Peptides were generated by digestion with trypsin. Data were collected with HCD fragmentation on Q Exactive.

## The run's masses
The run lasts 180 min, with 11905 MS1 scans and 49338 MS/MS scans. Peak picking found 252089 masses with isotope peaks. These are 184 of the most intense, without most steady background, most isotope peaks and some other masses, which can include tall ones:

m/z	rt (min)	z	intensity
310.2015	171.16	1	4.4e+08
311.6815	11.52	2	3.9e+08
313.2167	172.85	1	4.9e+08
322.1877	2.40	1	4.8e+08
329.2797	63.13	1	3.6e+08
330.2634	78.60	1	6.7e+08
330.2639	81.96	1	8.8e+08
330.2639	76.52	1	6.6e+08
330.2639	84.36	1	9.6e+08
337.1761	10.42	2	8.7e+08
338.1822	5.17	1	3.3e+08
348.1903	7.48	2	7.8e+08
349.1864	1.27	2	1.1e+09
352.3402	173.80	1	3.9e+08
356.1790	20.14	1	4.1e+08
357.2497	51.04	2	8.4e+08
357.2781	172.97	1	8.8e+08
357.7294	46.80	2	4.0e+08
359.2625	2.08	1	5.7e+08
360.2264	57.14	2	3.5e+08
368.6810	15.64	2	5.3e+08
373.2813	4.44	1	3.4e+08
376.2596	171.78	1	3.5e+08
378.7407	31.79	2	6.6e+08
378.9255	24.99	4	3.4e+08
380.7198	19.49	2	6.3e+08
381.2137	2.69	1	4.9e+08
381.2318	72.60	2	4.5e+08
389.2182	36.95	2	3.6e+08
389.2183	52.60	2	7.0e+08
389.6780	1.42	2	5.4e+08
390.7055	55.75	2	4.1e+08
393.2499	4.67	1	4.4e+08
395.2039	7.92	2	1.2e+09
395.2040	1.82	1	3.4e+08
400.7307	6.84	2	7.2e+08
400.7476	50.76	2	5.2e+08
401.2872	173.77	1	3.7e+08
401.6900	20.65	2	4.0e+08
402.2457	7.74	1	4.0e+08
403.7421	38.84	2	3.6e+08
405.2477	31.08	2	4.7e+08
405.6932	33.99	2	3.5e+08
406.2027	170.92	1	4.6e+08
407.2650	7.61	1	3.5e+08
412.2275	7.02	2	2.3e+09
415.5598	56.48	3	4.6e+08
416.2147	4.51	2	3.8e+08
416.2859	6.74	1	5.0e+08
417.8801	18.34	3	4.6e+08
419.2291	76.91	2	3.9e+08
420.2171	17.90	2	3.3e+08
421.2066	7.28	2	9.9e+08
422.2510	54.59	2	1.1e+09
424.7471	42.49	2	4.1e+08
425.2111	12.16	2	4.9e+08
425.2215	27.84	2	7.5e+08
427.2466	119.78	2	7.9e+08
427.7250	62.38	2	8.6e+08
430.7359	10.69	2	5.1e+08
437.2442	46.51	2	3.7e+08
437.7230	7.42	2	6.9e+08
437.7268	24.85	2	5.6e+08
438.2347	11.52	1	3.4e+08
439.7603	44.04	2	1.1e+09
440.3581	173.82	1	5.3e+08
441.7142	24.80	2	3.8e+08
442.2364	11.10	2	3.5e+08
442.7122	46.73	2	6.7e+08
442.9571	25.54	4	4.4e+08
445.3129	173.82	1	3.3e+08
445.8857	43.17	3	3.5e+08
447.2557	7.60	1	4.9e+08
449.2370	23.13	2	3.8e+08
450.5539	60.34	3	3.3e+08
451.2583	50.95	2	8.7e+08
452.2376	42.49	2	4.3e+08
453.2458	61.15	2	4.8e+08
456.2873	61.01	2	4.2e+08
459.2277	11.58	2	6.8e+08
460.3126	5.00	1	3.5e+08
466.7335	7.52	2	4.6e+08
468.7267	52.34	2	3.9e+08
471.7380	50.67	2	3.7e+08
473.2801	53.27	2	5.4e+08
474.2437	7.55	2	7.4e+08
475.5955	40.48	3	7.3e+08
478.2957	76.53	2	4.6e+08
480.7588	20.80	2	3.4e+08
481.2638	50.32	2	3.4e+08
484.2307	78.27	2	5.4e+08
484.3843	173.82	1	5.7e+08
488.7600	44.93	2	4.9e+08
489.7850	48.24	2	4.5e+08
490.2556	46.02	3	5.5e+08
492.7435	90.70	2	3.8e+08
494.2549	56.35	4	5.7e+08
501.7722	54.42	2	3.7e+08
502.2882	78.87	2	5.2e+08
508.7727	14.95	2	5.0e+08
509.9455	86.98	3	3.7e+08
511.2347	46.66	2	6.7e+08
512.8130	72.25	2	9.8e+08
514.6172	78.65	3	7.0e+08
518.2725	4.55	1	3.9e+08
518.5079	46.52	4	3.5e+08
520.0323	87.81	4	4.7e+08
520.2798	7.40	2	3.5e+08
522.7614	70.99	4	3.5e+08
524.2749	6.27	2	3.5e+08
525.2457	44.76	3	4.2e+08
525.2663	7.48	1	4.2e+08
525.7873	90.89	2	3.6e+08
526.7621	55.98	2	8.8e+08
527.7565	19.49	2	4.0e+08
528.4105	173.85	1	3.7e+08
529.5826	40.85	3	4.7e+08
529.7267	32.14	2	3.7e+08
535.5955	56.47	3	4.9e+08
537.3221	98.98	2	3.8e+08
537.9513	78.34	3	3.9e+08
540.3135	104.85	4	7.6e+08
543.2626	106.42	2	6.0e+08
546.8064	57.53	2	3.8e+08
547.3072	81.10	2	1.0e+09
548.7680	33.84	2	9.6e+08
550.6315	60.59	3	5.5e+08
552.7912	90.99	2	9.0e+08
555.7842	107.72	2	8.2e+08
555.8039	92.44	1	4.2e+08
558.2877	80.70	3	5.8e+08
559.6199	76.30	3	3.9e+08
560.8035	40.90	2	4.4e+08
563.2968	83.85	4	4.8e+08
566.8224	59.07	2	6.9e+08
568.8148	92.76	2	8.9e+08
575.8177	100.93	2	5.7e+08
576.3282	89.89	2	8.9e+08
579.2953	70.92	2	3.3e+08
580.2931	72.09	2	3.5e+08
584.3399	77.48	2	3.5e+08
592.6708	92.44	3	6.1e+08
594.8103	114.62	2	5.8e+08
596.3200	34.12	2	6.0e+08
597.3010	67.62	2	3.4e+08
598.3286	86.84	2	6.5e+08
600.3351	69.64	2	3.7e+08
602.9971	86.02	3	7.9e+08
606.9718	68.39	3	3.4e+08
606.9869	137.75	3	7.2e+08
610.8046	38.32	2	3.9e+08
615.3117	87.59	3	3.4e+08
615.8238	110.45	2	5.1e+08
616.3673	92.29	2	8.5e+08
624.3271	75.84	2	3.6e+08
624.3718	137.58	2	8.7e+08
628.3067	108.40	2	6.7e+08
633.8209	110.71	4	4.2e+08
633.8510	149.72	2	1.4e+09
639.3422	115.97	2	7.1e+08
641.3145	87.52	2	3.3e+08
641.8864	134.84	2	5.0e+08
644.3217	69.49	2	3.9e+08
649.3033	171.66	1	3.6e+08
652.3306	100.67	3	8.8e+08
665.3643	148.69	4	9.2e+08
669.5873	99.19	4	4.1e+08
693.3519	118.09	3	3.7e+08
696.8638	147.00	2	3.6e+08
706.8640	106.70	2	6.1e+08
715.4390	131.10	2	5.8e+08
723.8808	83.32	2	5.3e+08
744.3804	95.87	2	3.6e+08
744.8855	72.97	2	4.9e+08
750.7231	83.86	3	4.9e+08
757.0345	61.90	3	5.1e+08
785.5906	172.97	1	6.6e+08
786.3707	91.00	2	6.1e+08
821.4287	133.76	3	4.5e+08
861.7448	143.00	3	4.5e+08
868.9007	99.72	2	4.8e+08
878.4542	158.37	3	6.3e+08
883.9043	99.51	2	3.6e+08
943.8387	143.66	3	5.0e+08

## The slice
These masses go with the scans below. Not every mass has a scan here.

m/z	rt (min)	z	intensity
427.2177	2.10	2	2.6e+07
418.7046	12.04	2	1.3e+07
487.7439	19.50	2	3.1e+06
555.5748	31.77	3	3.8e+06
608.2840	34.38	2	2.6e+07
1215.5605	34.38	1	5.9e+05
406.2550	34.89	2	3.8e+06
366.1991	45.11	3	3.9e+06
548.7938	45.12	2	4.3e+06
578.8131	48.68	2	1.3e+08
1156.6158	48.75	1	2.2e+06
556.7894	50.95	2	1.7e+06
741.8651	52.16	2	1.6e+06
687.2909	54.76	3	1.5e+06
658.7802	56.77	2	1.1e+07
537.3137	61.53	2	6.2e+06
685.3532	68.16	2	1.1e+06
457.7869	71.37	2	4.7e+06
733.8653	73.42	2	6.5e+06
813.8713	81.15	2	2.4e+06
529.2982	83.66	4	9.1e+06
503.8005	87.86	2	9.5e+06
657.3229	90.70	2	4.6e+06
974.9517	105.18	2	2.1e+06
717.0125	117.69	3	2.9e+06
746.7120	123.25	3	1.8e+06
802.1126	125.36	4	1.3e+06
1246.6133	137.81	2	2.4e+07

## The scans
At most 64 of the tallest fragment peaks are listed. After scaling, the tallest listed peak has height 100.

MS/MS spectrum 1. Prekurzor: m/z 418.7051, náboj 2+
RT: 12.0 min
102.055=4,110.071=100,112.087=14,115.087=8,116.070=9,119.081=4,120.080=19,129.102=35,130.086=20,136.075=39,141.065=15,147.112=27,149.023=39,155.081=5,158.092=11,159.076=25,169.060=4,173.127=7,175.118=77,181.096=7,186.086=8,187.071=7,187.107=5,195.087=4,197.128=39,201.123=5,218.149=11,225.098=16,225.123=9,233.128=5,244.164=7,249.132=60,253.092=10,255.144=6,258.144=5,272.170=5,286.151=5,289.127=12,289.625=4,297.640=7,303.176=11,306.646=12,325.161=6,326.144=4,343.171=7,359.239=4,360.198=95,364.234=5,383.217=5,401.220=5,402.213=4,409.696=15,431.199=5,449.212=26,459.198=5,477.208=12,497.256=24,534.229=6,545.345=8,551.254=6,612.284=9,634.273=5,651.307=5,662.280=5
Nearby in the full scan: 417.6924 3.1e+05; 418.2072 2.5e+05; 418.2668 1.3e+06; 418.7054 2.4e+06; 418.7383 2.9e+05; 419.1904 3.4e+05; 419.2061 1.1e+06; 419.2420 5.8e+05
Labelled peaks: 175.12 is y1 +R; 303.18 is y2 +Q; 360.20 is y3 +G; 497.26 is y4 +H; 249.13 is y4++; 612.28 is y5 +D; 306.65 is y5++; 225.12 is b2 +[-17.0265]-QL; 477.21 is b4 +DH; 534.23 is b5 +G; 662.28 is b6 +Q; 158.09 is y1-NH3; 286.15 is y2-NH3; 343.17 is y3-NH3; 297.64 is y5-H2O++; 459.20 is b4-H2O; 197.13 is a2; 449.21 is a4; 409.70 is p-H2O++; 186.09 is int GQ; 195.09 is int HG; 225.10 is int DH-CO; 253.09 is int DH; 110.07 is immonium H; 112.09 is immonium R-NH3
Proposed peptide: [-17.0265]-QLDHGQR
Estimated confidence: 0.98
Alternatives: -

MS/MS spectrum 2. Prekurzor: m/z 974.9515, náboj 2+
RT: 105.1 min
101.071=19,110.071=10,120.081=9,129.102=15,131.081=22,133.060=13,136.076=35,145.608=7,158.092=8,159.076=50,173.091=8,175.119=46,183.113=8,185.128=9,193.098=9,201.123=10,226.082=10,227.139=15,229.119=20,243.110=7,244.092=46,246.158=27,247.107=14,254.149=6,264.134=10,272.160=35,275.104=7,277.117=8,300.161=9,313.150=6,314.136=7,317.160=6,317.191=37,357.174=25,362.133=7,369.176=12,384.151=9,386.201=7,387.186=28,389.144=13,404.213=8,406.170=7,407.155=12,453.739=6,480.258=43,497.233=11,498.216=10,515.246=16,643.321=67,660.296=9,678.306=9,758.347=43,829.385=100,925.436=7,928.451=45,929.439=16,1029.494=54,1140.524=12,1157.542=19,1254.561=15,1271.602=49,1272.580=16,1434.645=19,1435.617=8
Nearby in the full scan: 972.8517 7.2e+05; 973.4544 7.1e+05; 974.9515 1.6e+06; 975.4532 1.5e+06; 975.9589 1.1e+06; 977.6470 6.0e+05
Labelled peaks: 175.12 is y1 +R; 246.16 is y2 +A; 317.19 is y3 +A; 480.26 is y4 +Y; 643.32 is y5 +Y; 758.35 is y6 +D; 829.39 is y7 +A; 928.45 is y8 +V; 1029.49 is y9 +T; 1157.54 is y10 +Q; 1271.60 is y11 +N; 1434.65 is y12 +Y; 159.08 is b2 +SA; 272.16 is b3 +L; 387.19 is b4 +D; 515.25 is b5 +Q; 678.31 is b6 +Y; 158.09 is y1-NH3; 300.16 is y3-NH3; 1140.52 is y10-NH3; 1254.56 is y11-NH3; 254.15 is b3-H2O; 369.18 is b4-H2O; 497.23 is b5-H2O; 498.22 is b5-NH3; 660.30 is b6-H2O; 131.08 is a2; 183.11 is int TV-H2O; 185.13 is int AL; 201.12 is int TV; 229.12 is int LD; 243.11 is int NQ; 244.09 is int DQ; 357.17 is int LDQ; 406.17 is int QYN; 407.16 is int DQY; 101.07 is immonium Q; 136.08 is immonium Y
Proposed peptide: SALDQYNQTVADYYAAR
Estimated confidence: 0.99
Alternatives: -

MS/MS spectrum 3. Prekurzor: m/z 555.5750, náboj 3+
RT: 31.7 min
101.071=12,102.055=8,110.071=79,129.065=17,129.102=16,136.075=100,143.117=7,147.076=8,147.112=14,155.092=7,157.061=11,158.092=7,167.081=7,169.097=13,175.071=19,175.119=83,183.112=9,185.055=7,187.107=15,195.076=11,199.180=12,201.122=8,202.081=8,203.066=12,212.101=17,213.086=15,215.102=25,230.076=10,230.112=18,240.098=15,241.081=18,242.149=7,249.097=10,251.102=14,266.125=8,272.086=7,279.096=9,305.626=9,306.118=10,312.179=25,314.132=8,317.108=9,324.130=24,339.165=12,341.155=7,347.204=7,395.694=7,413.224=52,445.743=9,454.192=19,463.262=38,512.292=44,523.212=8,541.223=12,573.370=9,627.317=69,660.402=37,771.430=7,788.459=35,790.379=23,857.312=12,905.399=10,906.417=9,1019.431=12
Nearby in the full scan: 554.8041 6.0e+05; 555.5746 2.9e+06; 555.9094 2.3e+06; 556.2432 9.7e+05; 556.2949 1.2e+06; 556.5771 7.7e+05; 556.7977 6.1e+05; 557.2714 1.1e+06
Labelled peaks: 175.12 is y1 +R; 312.18 is y2 +H; 413.22 is y3 +T; 512.29 is y4 +V; 627.32 is y5 +D; 790.38 is y6 +Y; 395.69 is y6++; 905.40 is y7 +D; 158.09 is y1-NH3; 240.10 is b2-H2O; 241.08 is b2-NH3; 339.17 is b3-H2O; 454.19 is b4-H2O; 541.22 is b5-H2O; 857.31 is b8-H2O; 101.07 is a1; 230.11 is a2; 147.08 is int SS-CO; 157.06 is int SS-H2O; 175.07 is int SS; 183.11 is int VT-H2O; 185.06 is int DS-H2O; 187.11 is int VD-CO; 201.12 is int VT; 202.08 is int SN; 203.07 is int DS; 215.10 is int VD; 230.08 is int ND; 251.10 is int DY-CO; 279.10 is int DY; 317.11 is int SND; 102.06 is immonium E; 110.07 is immonium H; 136.08 is immonium Y
Proposed peptide: QEVDSSNDYDVTHR
Estimated confidence: 0.99
Alternatives: -

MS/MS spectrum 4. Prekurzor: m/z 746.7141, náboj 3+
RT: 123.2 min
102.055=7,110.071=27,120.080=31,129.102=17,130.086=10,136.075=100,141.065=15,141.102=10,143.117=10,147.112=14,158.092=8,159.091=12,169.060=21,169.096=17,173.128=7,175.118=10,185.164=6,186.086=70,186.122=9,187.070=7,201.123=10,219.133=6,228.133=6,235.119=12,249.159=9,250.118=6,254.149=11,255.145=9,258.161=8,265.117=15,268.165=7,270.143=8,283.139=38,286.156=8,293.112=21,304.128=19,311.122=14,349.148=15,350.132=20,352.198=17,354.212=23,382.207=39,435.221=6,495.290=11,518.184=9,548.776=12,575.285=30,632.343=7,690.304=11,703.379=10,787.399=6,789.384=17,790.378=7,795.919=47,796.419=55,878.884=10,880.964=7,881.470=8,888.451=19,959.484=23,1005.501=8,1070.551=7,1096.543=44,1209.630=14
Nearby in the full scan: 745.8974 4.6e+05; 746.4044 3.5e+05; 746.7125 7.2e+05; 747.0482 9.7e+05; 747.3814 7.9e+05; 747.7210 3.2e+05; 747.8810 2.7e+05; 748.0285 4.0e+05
Labelled peaks: 175.12 is y1 +R; 575.29 is y5; 789.38 is y7 +VD; 888.45 is y8 +V; 959.48 is y9 +A; 1096.54 is y10 +H; 548.78 is y10++; 1209.63 is y11 +I; 795.92 is y15++; 880.96 is y17++ +GI; 186.09 is b2 +AN; 349.15 is b3 +Y; 787.40 is y15-NH3++; 169.06 is b2-NH3; 518.18 is b5-NH3; 158.09 is a2; 141.10 is int PA-CO; 169.10 is int PA; 187.07 is int EG; 265.12 is int YE-CO; 268.17 is int GIP; 283.14 is int PAN; 293.11 is int YE; 350.13 is int YEG; 382.21 is int PANV; 495.29 is int PANVI; 102.06 is immonium E; 110.07 is immonium H; 136.08 is immonium Y; 796.42 is y15++ isotope; 881.47 is y17++ isotope
Proposed peptide: ANYEGIPANVIHAVVDANNTR
Estimated confidence: 0.99
Alternatives: -

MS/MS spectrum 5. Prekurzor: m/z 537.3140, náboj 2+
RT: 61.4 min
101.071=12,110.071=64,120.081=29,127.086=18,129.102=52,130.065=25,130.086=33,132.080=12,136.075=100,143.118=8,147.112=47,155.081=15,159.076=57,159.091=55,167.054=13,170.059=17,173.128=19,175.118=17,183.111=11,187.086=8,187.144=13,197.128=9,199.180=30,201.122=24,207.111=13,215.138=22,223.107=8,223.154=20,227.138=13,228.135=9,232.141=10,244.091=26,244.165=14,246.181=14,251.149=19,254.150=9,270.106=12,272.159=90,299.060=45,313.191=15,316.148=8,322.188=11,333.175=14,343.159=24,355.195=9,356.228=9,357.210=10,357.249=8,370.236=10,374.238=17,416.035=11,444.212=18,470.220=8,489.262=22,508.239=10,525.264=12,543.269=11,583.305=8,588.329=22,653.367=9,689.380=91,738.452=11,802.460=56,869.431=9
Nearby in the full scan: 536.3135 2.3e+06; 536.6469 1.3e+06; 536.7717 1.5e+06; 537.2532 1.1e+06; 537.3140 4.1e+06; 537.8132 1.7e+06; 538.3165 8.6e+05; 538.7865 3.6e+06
Labelled peaks: 147.11 is y1 +K; 246.18 is y2 +V; 374.24 is y3 +Q; 489.26 is y4 +D; 588.33 is y5 +V; 689.38 is y6 +T; 802.46 is y7 +I; 159.08 is b2 +TG; 272.16 is b3 +L; 129.10 is y1-H2O; 130.09 is y1-NH3; 356.23 is y3-H2O; 357.21 is y3-NH3; 254.15 is b3-H2O; 244.17 is a3; 316.15 is int TVD; 343.16 is int VDQ; 101.07 is immonium Q
Proposed peptide: TGLITVDQVK
Estimated confidence: 0.99
Alternatives: -

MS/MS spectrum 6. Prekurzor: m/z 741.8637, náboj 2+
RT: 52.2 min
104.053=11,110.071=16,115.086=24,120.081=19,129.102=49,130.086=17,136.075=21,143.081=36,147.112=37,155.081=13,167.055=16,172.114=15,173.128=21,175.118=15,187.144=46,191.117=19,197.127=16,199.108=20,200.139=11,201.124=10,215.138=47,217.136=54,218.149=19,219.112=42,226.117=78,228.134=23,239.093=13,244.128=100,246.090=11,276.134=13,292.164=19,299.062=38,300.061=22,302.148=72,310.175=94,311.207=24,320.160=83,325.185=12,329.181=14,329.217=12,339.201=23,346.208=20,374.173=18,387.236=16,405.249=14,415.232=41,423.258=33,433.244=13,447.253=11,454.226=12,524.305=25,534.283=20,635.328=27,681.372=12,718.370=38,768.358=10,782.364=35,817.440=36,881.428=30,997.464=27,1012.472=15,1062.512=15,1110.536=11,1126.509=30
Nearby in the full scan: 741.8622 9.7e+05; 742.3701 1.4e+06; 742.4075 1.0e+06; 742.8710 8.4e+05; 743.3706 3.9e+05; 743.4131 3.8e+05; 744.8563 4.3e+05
Labelled peaks: 147.11 is y1 +K; 218.15 is y2 +A; 346.21 is y4 +GA; 447.25 is y5 +T; 534.28 is y6 +S; 635.33 is y7 +T; 782.36 is y8 +M[+15.9949]; 881.43 is y9 +V; 1012.47 is y10 +M; 1126.51 is y11 +N; 143.08 is b2 +AA; 244.13 is b3 +T; 129.10 is y1-H2O; 130.09 is y1-NH3; 200.14 is y2-H2O; 201.12 is y2-NH3; 329.18 is y4-NH3; 718.37 is y8-CH4SO; 817.44 is y9-CH4SO; 1062.51 is y11-CH4SO; 226.12 is b3-H2O; 339.20 is b4-H2O; 454.23 is b5-NH3; 115.09 is a2; 104.05 is immonium M
Proposed peptide: AATLNMVM[+15.9949]TSTGAAK
Estimated confidence: 0.99
Alternatives: -

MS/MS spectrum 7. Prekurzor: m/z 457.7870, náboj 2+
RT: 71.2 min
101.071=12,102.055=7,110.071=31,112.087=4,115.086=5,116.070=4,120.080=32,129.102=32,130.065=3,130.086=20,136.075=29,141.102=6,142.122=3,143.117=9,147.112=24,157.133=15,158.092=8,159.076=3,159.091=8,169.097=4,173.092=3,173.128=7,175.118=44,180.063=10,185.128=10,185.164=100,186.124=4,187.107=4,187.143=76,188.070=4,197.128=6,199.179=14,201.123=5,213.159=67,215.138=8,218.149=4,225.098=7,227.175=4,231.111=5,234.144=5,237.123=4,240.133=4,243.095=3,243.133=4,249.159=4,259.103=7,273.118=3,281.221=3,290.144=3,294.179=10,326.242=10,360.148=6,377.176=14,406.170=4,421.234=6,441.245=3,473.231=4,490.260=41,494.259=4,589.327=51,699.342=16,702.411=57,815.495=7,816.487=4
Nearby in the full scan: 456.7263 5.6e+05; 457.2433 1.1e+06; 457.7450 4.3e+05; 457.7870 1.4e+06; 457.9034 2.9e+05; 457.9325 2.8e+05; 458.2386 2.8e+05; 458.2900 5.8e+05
Labelled peaks: 175.12 is y1 +R; 290.14 is y2 +D; 377.18 is y3 +S; 490.26 is y4 +L; 589.33 is y5 +V; 702.41 is y6 +I; 815.50 is y7 +L; 213.16 is b2 +VL; 326.24 is b3 +I; 158.09 is y1-NH3; 273.12 is y2-NH3; 360.15 is y3-NH3; 473.23 is y4-NH3; 237.12 is y4-NH3++; 185.16 is a2; 173.13 is int LS-CO; 199.18 is int LI-CO; 201.12 is int LS; 227.18 is int LI; 112.09 is immonium R-NH3
Proposed peptide: VLIVLSDR
Estimated confidence: 0.99
Alternatives: -

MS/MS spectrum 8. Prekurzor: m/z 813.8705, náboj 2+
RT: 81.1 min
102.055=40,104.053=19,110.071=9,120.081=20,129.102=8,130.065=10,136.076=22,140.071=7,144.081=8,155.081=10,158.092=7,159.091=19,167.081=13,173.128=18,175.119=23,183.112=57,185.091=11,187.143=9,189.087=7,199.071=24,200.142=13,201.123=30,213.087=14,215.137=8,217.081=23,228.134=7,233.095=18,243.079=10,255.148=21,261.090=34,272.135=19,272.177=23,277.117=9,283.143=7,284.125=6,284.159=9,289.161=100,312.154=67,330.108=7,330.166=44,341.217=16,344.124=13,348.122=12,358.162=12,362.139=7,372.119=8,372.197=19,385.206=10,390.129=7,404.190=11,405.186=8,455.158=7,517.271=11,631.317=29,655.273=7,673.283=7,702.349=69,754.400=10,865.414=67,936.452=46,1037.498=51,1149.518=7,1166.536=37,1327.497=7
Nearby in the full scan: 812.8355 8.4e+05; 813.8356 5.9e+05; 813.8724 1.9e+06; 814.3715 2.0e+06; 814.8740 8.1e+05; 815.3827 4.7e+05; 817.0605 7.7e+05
Labelled peaks: 175.12 is y1 +R; 289.16 is y2 +N; 404.19 is y3 +D; 517.27 is y4 +L; 631.32 is y5 +N; 702.35 is y6 +A; 865.41 is y7 +Y; 936.45 is y8 +A; 1037.50 is y9 +T; 1166.54 is y10 +E; 201.12 is b2 +LS; 330.17 is b3 +E; 158.09 is y1-NH3; 272.14 is y2-NH3; 1149.52 is y10-NH3; 183.11 is b2-H2O; 312.15 is b3-H2O; 673.28 is b6-H2O; 173.13 is a2; 189.09 is int SE-CO; 199.07 is int SE-H2O; 217.08 is int SE; 228.13 is int NL; 233.10 is int EM-CO; 243.08 is int EM-H2O; 261.09 is int EM; 344.12 is int MET-H2O; 348.12 is int SEM; 362.14 is int MET; 372.12 is int EME-H2O; 390.13 is int EME; 102.06 is immonium E; 104.05 is immonium M; 136.08 is immonium Y
Proposed peptide: LSEMETAYANLDNR
Estimated confidence: 0.99
Alternatives: -

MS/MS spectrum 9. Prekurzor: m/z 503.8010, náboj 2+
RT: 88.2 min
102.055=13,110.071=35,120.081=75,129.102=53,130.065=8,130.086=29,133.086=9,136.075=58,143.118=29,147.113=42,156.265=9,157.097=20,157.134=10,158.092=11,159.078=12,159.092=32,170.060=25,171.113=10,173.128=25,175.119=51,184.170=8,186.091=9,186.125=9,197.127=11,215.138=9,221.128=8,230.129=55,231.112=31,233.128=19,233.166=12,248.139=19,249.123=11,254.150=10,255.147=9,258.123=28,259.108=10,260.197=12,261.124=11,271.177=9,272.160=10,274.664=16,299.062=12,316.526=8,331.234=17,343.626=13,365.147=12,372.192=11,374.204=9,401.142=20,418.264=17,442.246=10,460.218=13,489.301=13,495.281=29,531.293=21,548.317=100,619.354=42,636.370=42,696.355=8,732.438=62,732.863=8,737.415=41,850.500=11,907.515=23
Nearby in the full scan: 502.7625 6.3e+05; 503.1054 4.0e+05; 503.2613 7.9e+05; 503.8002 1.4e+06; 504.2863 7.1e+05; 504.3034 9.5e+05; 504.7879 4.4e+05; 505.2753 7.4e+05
Labelled peaks: 147.11 is y1 +K; 260.20 is y2 +L; 331.23 is y3 +A; 418.26 is y4 +S; 489.30 is y5 +A; 636.37 is y6 +F; 737.42 is y7 +T; 850.50 is y8 +L; 907.52 is y9 +G; 157.10 is b2 +VG; 130.09 is y1-NH3; 129.10 is a2; 495.28 is p-NH3++; 254.15 is int GLT-H2O; 272.16 is int GLT; 120.08 is immonium F
Proposed peptide: VGLTFASALK
Estimated confidence: 0.99
Alternatives: -

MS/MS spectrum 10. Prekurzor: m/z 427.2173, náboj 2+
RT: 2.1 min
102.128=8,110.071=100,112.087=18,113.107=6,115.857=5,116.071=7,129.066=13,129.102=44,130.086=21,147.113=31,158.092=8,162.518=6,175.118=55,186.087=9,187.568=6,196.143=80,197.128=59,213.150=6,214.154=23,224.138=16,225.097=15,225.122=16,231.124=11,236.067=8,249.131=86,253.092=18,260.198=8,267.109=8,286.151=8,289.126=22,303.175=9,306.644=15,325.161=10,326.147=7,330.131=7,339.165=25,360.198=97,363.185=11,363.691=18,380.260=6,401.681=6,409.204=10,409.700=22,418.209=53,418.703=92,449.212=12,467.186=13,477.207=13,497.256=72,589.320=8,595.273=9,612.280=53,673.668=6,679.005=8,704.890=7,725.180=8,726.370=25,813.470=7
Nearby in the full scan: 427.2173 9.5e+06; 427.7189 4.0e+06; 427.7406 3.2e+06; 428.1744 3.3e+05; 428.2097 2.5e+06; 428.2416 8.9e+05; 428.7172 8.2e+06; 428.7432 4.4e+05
Relative to scan 1, this peptide measures about 17.02 Da heavier. The peaks in common include scan 1's y1, y2, y3, y4, y4++, y5 and y5++.
Labelled peaks: 175.12 is y1 +R; 303.18 is y2 +Q; 360.20 is y3 +G; 497.26 is y4 +H; 249.13 is y4++; 612.28 is y5 +D; 306.64 is y5++; 363.19 is y6++ +L; 158.09 is y1-NH3; 286.15 is y2-NH3; 224.14 is b2-H2O; 225.12 is b2-NH3; 339.17 is b3-H2O; 477.21 is b4-NH3; 214.15 is a2; 418.21 is p-H2O++; 418.70 is p-NH3++; 186.09 is int GQ; 225.10 is int DH-CO; 253.09 is int DH; 110.07 is immonium H; 112.09 is immonium R-NH3
Proposed peptide: QLDHGQR
Estimated confidence: 0.99
Alternatives: -

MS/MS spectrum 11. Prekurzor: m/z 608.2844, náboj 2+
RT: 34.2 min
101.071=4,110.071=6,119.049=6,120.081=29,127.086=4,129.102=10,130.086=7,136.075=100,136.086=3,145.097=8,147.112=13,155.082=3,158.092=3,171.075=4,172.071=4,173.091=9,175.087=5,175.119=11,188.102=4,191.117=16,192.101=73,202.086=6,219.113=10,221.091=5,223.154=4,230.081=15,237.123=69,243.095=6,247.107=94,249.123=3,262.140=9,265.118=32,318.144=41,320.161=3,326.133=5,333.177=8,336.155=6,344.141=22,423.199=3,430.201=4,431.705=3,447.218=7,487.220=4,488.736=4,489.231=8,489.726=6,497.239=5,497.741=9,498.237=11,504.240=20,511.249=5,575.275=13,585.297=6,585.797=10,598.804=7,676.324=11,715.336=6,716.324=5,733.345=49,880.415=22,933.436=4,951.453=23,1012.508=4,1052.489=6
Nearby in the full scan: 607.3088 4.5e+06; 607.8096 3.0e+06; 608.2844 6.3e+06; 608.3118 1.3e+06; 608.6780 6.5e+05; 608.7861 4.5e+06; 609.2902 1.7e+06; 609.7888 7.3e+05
Labelled peaks: 147.11 is y1 +K; 262.14 is y2 +D; 333.18 is y3 +A; 447.22 is y4 +N; 504.24 is y5 +G; 575.28 is y6 +A; 676.32 is y7 +T; 733.35 is y8 +G; 880.42 is y9 +F; 951.45 is y10 +A; 1052.49 is y11 +T; 265.12 is b2 +YT; 336.16 is b3 +A; 129.10 is y1-H2O; 130.09 is y1-NH3; 715.34 is y8-H2O; 716.32 is y8-NH3; 431.71 is y9-H2O++; 933.44 is y10-H2O; 247.11 is b2-H2O; 318.14 is b3-H2O; 237.12 is a2; 145.10 is int TA-CO; 155.08 is int TA-H2O; 172.07 is int GN; 173.09 is int TA; 191.12 is int AF-CO; 219.11 is int AF; 320.16 is int TAF; 120.08 is immonium F; 136.08 is immonium Y
Proposed peptide: YTAFGTAGNADK
Estimated confidence: 0.99
Alternatives: -

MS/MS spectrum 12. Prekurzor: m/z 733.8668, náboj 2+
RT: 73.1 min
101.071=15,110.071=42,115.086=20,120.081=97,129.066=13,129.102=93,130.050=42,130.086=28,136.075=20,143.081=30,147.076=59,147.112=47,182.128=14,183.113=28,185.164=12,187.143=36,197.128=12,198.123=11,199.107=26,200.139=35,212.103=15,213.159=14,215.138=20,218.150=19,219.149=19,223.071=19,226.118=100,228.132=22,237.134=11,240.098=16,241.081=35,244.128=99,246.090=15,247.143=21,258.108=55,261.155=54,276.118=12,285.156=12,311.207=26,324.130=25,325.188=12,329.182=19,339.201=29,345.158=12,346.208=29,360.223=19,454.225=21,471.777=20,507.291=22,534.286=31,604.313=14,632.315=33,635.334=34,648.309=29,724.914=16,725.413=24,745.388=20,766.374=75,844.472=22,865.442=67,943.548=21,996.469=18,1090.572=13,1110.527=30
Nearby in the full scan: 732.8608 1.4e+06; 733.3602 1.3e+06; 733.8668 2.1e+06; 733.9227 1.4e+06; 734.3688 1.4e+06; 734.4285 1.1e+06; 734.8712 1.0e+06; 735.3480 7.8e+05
Against scan 6, this peptide measures about 15.99 Da lighter. The peaks in common include that scan's b2, b3, y1, y2, y4, y6 and y7. Moved by the same mass: scan 6's y8 to 766.37, y9 to 865.44, y11 to 1110.53.
Labelled peaks: 147.11 is y1 +K; 218.15 is y2 +A; 346.21 is y4 +GA; 534.29 is y6 +ST; 635.33 is y7 +T; 766.37 is y8 +M; 865.44 is y9 +V; 1110.53 is y11 +NM; 143.08 is b2 +AA; 244.13 is b3 +T; 129.10 is y1-H2O; 130.09 is y1-NH3; 200.14 is y2-H2O; 329.18 is y4-NH3; 226.12 is b3-H2O; 339.20 is b4-H2O; 454.23 is b5-NH3; 115.09 is a2; 345.16 is int NMV
Proposed peptide: AATLNMVMTSTGAAK
Estimated confidence: 0.99
Alternatives: -

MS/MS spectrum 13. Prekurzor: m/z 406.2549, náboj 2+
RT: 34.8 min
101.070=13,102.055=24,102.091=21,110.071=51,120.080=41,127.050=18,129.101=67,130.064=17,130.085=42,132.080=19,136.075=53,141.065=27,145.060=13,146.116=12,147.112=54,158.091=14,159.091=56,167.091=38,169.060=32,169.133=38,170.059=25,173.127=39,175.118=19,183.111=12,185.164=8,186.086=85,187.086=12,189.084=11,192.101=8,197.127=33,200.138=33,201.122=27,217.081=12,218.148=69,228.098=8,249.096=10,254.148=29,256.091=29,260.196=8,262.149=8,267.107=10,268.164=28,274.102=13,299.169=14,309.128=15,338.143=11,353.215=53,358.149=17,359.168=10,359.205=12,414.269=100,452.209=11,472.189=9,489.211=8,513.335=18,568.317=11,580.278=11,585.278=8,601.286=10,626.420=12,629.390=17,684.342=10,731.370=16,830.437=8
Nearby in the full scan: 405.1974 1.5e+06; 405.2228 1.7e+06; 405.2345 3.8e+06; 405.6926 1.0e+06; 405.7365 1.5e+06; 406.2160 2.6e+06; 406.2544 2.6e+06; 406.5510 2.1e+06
Labelled peaks: 147.11 is y1 +K; 218.15 is y2 +A; 414.27 is y4 +PV; 513.34 is y5 +V; 626.42 is y6 +L; 186.09 is b2 +AN; 299.17 is b3 +L; 129.10 is y1-H2O; 130.09 is y1-NH3; 200.14 is y2-H2O; 201.12 is y2-NH3; 169.06 is b2-NH3; 158.09 is a2; 268.16 is int PVA
Proposed peptide: ANLVPVAK
Estimated confidence: 0.98
Alternatives: -

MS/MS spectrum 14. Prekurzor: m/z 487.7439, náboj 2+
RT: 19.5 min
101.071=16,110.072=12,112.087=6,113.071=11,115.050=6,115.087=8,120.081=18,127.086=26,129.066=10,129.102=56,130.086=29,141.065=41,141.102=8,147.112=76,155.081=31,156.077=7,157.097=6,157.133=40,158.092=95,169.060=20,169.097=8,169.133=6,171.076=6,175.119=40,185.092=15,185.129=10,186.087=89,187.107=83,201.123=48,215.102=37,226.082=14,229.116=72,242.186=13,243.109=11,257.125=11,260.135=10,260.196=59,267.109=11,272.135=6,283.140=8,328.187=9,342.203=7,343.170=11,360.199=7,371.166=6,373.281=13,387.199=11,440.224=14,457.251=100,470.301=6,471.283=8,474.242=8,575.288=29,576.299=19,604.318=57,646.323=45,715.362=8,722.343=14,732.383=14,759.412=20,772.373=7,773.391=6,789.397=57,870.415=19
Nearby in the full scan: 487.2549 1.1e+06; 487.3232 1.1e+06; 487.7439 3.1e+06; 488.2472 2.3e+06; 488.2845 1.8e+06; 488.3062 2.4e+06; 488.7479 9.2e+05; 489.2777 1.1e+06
Labelled peaks: 175.12 is y1 +R; 360.20 is y3 +AN; 457.25 is y4 +P; 604.32 is y5 +F; 732.38 is y6 +Q; 789.40 is y7 +G; 186.09 is b2 +NA; 243.11 is b3 +G; 371.17 is b4 +Q; 272.14 is y2-NH3; 343.17 is y3-NH3; 440.22 is y4-NH3; 772.37 is y7-NH3; 169.06 is b2-NH3; 226.08 is b3-NH3; 158.09 is a2; 257.13 is int AGQ; 283.14 is int PAN; 101.07 is immonium Q; 112.09 is immonium R-NH3; 120.08 is immonium F
Proposed peptide: NAGQFPANR
Estimated confidence: 0.99
Alternatives: -

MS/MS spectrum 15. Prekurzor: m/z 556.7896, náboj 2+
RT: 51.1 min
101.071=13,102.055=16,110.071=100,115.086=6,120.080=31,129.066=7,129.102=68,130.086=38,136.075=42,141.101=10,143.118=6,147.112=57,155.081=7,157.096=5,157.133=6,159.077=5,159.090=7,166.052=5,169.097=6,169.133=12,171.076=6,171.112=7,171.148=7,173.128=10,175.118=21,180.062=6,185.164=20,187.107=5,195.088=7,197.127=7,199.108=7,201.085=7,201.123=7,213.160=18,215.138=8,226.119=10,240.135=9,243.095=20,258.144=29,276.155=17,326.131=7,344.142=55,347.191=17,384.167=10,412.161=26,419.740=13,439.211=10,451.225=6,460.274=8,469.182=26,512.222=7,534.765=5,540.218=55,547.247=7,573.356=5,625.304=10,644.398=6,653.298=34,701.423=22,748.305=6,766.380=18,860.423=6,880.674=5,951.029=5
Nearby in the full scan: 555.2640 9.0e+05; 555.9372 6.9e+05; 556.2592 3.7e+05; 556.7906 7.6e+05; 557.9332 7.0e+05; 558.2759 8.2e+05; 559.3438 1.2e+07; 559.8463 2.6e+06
Labelled peaks: 147.11 is y1 +K; 276.16 is y2 +E; 347.19 is y3 +A; 460.27 is y4 +L; 573.36 is y5 +I; 644.40 is y6 +A; 701.42 is y7 +G; 419.74 is y8++ +H; 412.16 is b3 +[-17.0265]-QYH; 469.18 is b4 +G; 540.22 is b5 +A; 653.30 is b6 +I; 766.38 is b7 +L; 129.10 is y1-H2O; 130.09 is y1-NH3; 258.14 is y2-H2O; 384.17 is a3; 512.22 is a5; 625.30 is a6; 129.07 is int GA; 195.09 is int HG; 201.09 is int AE; 101.07 is immonium Q; 102.06 is immonium E; 110.07 is immonium H; 136.08 is immonium Y
Proposed peptide: [-17.0265]-QYHGAILAEK
Estimated confidence: 0.99
Alternatives: -

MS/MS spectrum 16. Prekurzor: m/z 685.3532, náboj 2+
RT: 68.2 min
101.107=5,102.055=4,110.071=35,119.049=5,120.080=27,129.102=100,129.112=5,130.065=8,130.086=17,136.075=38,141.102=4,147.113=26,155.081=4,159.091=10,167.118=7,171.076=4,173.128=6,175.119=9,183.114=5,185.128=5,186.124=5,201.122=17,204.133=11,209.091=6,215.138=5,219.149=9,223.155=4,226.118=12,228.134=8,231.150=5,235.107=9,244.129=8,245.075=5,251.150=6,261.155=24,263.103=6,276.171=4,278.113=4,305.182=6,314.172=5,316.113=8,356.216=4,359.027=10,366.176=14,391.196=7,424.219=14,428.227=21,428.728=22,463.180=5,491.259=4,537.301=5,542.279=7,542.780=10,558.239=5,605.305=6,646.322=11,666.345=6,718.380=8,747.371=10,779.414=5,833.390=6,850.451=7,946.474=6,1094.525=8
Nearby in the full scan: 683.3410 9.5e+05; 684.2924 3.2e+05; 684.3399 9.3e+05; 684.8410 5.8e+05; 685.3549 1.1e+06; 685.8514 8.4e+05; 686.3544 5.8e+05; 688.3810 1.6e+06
Labelled peaks: 147.11 is y1 +K; 261.16 is y2 +N; 424.22 is y3 +Y; 537.30 is y4 +L; 666.35 is y5 +E; 850.45 is y7 +AI; 1094.53 is y9 +DE; 276.17 is b2 +KF; 391.20 is b3 +D; 833.39 is b7; 946.47 is b8 +L; 129.10 is y1-H2O; 130.09 is y1-NH3; 244.13 is y2-NH3; 101.11 is a1; 314.17 is int EAI; 316.11 is int DEA; 356.22 is int IEL; 463.18 is int FDEA; 102.06 is immonium E; 120.08 is immonium F; 136.08 is immonium Y
Proposed peptide: KFDEAIELYNK
Estimated confidence: 0.99
Alternatives: -

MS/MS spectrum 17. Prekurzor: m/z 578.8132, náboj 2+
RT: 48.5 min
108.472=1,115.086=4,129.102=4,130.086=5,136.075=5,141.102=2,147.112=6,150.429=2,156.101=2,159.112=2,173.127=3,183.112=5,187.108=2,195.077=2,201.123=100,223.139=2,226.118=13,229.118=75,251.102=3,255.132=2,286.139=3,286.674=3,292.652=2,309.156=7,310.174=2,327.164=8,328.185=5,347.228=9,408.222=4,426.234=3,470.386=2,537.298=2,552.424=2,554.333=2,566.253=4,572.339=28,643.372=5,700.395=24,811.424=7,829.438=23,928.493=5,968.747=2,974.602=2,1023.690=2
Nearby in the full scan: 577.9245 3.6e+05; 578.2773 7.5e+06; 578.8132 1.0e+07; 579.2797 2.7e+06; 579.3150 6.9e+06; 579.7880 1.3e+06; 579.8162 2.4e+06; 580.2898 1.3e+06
Labelled peaks: 147.11 is y1 +K; 347.23 is y3 +TV; 572.34 is y5 +PQ; 286.67 is y5++; 643.37 is y6 +A; 700.40 is y7 +G; 829.44 is y8 +E; 229.12 is b2 +DL; 328.19 is b3 +V; 129.10 is y1-H2O; 130.09 is y1-NH3; 554.33 is y5-H2O; 811.42 is y8-H2O; 310.17 is b3-H2O; 201.12 is a2; 226.12 is int PQ; 286.14 is int VEG; 309.16 is int PQT-H2O; 327.16 is int PQT; 426.23 is int PQTV
Proposed peptide: DLVEGAPQTVK
Estimated confidence: 0.99
Alternatives: -

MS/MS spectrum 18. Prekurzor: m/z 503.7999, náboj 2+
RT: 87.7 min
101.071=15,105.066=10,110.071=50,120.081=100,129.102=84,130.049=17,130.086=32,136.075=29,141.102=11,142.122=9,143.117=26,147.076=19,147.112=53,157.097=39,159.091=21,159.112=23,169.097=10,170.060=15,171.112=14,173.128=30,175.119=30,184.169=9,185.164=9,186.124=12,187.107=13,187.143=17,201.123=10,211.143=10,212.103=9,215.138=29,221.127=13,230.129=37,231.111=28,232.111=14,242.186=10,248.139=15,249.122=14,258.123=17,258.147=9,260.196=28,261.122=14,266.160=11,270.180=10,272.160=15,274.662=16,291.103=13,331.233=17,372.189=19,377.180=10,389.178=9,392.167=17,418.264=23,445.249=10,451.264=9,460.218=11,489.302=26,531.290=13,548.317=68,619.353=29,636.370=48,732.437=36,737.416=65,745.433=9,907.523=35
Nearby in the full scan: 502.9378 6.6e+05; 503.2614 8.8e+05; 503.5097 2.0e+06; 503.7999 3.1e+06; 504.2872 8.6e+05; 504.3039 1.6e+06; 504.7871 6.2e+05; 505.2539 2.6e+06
The same precursor as scan 9. The peaks in common include that scan's y1, y2, y3, y4, y5, y6, y7 and y9.
Labelled peaks: 147.11 is y1 +K; 260.20 is y2 +L; 331.23 is y3 +A; 418.26 is y4 +S; 489.30 is y5 +A; 636.37 is y6 +F; 737.42 is y7 +T; 907.52 is y9 +GL; 157.10 is b2 +VG; 270.18 is b3 +L; 130.09 is y1-NH3; 129.10 is a2; 242.19 is a3; 143.12 is int GL-CO; 171.11 is int GL; 187.14 is int LT-CO; 215.14 is int LT; 221.13 is int TF-CO; 231.11 is int TF-H2O; 249.12 is int TF; 272.16 is int GLT; 377.18 is int FASA; 120.08 is immonium F
Proposed peptide: VGLTFASALK
Estimated confidence: 0.99
Alternatives: -

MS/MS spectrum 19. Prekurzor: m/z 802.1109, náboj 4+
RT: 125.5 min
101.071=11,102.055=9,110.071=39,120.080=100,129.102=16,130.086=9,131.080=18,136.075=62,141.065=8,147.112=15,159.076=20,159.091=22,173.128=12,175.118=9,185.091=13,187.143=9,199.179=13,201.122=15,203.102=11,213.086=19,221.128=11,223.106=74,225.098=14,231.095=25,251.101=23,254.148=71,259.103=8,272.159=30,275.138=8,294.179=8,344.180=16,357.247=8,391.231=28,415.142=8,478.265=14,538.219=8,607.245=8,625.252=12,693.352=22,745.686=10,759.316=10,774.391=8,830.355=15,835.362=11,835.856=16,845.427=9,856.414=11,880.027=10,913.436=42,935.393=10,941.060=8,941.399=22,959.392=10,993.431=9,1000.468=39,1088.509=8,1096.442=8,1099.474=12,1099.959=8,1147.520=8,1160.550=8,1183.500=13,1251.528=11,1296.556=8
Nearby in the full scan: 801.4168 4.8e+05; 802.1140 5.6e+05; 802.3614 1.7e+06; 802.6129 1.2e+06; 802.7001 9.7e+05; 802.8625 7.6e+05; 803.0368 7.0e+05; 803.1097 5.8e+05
Labelled peaks: 175.12 is y1 +R; 759.32 is y5; 830.36 is y6 +A; 959.39 is y7 +E; 1096.44 is y8 +H; 1183.50 is y9 +S; 1296.56 is y10 +L; 835.36 is y13++ +MNQ; 941.06 is y24+++; 159.08 is b2 +AS; 272.16 is b3 +L; 941.40 is y7-H2O; 141.07 is b2-H2O; 254.15 is b3-H2O; 1088.51 is b11-H2O; 131.08 is a2; 173.13 is int SL-CO; 185.09 is int PS; 201.12 is int SL; 213.09 is int PD; 225.10 is int SH; 415.14 is int PDSD; 538.22 is int PSHSE; 625.25 is int PSHSES; 101.07 is immonium Q; 102.06 is immonium E; 110.07 is immonium H; 120.08 is immonium F; 136.08 is immonium Y
Proposed peptide: ASLLPSHSESPDSDLMNQLSHEAFNC[+57.0215]YR
Estimated confidence: 0.90
Alternatives: -

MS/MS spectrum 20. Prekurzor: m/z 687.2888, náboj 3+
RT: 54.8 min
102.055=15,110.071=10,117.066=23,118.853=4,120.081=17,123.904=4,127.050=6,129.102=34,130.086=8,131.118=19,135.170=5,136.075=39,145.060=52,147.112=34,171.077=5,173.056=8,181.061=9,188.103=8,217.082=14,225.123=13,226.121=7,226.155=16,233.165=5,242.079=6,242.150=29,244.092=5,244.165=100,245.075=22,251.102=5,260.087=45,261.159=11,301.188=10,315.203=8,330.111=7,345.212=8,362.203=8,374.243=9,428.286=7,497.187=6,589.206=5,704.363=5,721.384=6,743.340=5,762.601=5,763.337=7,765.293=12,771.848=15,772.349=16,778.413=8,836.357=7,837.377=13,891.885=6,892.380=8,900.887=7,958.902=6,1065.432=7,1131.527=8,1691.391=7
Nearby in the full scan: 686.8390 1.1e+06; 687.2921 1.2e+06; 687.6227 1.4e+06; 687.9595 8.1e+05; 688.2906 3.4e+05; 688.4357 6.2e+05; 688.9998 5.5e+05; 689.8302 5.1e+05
Labelled peaks: 147.11 is y1 +K; 244.17 is y2 +P; 345.21 is y3 +T; 721.38 is y6 +NVY; 778.41 is y7 +G; 743.34 is y12++; 771.85 is y13++ +G; 900.89 is y15++ +EE; 145.06 is b2 +SG; 260.09 is b3 +D; 129.10 is y1-H2O; 130.09 is y1-NH3; 226.16 is y2-H2O; 704.36 is y6-NH3; 763.34 is y13-NH3++; 891.89 is y15-H2O++; 892.38 is y15-NH3++; 127.05 is b2-H2O; 242.08 is b3-H2O; 117.07 is a2; 173.06 is int GD; 217.08 is int DE-CO; 245.08 is int DE; 102.06 is immonium E; 120.08 is immonium F; 136.08 is immonium Y; 772.35 is y13++ isotope
Proposed peptide: SGDEEGC[+57.0215]RFEN[+0.9840]GNVYTPK
Estimated confidence: 0.95
Alternatives: -

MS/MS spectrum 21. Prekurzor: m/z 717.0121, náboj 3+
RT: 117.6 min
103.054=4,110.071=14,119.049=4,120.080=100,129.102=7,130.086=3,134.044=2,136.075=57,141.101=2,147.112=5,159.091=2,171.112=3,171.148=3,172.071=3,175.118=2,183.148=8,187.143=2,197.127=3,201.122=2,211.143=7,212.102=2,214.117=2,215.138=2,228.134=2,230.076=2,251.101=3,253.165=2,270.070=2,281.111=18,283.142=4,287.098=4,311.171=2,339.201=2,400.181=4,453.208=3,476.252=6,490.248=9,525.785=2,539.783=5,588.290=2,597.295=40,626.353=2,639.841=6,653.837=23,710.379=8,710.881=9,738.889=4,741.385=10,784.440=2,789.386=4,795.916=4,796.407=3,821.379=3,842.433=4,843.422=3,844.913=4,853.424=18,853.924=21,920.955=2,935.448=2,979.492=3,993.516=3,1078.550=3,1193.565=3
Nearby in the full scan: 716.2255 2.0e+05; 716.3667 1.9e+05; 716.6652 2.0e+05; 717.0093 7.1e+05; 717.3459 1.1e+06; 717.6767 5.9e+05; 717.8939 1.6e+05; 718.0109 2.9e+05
Labelled peaks: 134.04 is y1 +D; 281.11 is y2 +F; 626.35 is b5; 741.39 is b6 +D; 842.43 is b7 +T; 979.49 is b8 +H; 490.25 is b8++; 1078.55 is b9 +V; 539.78 is b9++; 597.30 is b10++ +D; 653.84 is b11++ +L; 710.38 is b12++ +L; 738.89 is b13++ +G; 795.92 is b14++ +N; 853.42 is b15++ +D; 253.17 is b2-NH3; 588.29 is b10-H2O++; 844.91 is b15-NH3++; 171.11 is int LG; 172.07 is int GN; 230.08 is int ND; 287.10 is int GND; 400.18 is int LGND; 453.21 is int DTHV; 110.07 is immonium H; 120.08 is immonium F; 136.08 is immonium Y; 710.88 is b12++ isotope; 853.92 is b15++ isotope
Proposed peptide: LRDIQDTHVDLLGNDYFD
Estimated confidence: 0.99
Alternatives: -

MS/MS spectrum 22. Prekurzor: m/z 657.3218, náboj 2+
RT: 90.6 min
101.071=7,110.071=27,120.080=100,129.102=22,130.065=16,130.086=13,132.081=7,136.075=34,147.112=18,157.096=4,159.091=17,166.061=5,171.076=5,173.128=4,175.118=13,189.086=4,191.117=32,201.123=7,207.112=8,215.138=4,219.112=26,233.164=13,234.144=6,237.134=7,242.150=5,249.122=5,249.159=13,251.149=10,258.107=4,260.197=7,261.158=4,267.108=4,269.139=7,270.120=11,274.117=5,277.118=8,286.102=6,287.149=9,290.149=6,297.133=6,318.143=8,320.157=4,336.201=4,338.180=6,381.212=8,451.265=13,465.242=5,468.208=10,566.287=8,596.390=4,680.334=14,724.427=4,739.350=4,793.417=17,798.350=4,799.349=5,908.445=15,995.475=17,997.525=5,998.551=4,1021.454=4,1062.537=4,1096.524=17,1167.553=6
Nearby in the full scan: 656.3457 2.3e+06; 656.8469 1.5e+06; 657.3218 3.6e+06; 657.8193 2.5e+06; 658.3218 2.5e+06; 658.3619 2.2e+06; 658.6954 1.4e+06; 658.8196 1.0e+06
Labelled peaks: nothing assigned
Proposed peptide: no reliable match

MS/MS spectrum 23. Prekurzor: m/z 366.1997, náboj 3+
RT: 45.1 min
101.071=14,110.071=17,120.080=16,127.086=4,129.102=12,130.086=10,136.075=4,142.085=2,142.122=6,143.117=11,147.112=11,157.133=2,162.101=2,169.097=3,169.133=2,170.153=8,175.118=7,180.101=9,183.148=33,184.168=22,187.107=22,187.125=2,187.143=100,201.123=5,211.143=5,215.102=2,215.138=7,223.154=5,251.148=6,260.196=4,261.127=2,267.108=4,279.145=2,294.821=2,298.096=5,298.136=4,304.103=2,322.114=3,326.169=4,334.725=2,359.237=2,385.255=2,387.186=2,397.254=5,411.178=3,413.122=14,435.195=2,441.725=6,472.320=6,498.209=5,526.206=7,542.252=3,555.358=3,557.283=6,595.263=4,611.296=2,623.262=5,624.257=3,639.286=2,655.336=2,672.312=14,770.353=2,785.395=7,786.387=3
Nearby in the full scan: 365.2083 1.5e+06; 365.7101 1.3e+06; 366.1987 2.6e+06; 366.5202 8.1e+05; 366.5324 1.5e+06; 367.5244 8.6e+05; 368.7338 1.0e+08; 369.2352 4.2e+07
Labelled peaks: 147.11 is y1 +K; 260.20 is y2 +I; 397.25 is y3 +H; 557.28 is y4 +C[+57.0215]; 279.15 is y4++; 672.31 is y5 +D; 785.40 is y6 +I; 441.73 is y7++ +P; 294.82 is y7+++; 215.14 is b2 +TL; 129.10 is y1-H2O; 130.09 is y1-NH3; 187.14 is a2; 326.17 is int PID; 411.18 is int C[+57.0215]HI; 413.12 is int DC[+57.0215]H; 526.21 is int IDC[+57.0215]H; 623.26 is int PIDC[+57.0215]H; 110.07 is immonium H
Proposed peptide: TLPIDC[+57.0215]HIK
Estimated confidence: 0.99
Alternatives: -

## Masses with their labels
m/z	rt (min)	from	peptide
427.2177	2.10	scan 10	QLDHGQR
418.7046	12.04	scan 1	[-17.0265]-QLDHGQR
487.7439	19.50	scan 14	NAGQFPANR
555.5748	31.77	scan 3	QEVDSSNDYDVTHR
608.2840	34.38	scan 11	YTAFGTAGNADK
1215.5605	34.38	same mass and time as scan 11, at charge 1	YTAFGTAGNADK
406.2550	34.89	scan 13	ANLVPVAK
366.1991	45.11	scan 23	TLPIDC[+57.0215]HIK
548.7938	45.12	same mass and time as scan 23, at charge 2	TLPIDC[+57.0215]HIK
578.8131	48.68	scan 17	DLVEGAPQTVK
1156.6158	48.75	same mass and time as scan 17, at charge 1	DLVEGAPQTVK
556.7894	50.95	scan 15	[-17.0265]-QYHGAILAEK
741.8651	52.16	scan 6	AATLNMVM[+15.9949]TSTGAAK
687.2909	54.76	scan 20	SGDEEGC[+57.0215]RFEN[+0.9840]GNVYTPK
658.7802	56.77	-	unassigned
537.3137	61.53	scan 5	TGLITVDQVK
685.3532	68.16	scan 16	KFDEAIELYNK
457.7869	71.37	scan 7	VLIVLSDR
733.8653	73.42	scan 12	AATLNMVMTSTGAAK
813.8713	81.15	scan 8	LSEMETAYANLDNR
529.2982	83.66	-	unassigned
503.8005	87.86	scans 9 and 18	VGLTFASALK
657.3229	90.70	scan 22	unassigned
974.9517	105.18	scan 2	SALDQYNQTVADYYAAR
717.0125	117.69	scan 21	LRDIQDTHVDLLGNDYFD
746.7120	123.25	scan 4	ANYEGIPANVIHAVVDANNTR
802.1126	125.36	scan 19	ASLLPSHSESPDSDLMNQLSHEAFNC[+57.0215]YR
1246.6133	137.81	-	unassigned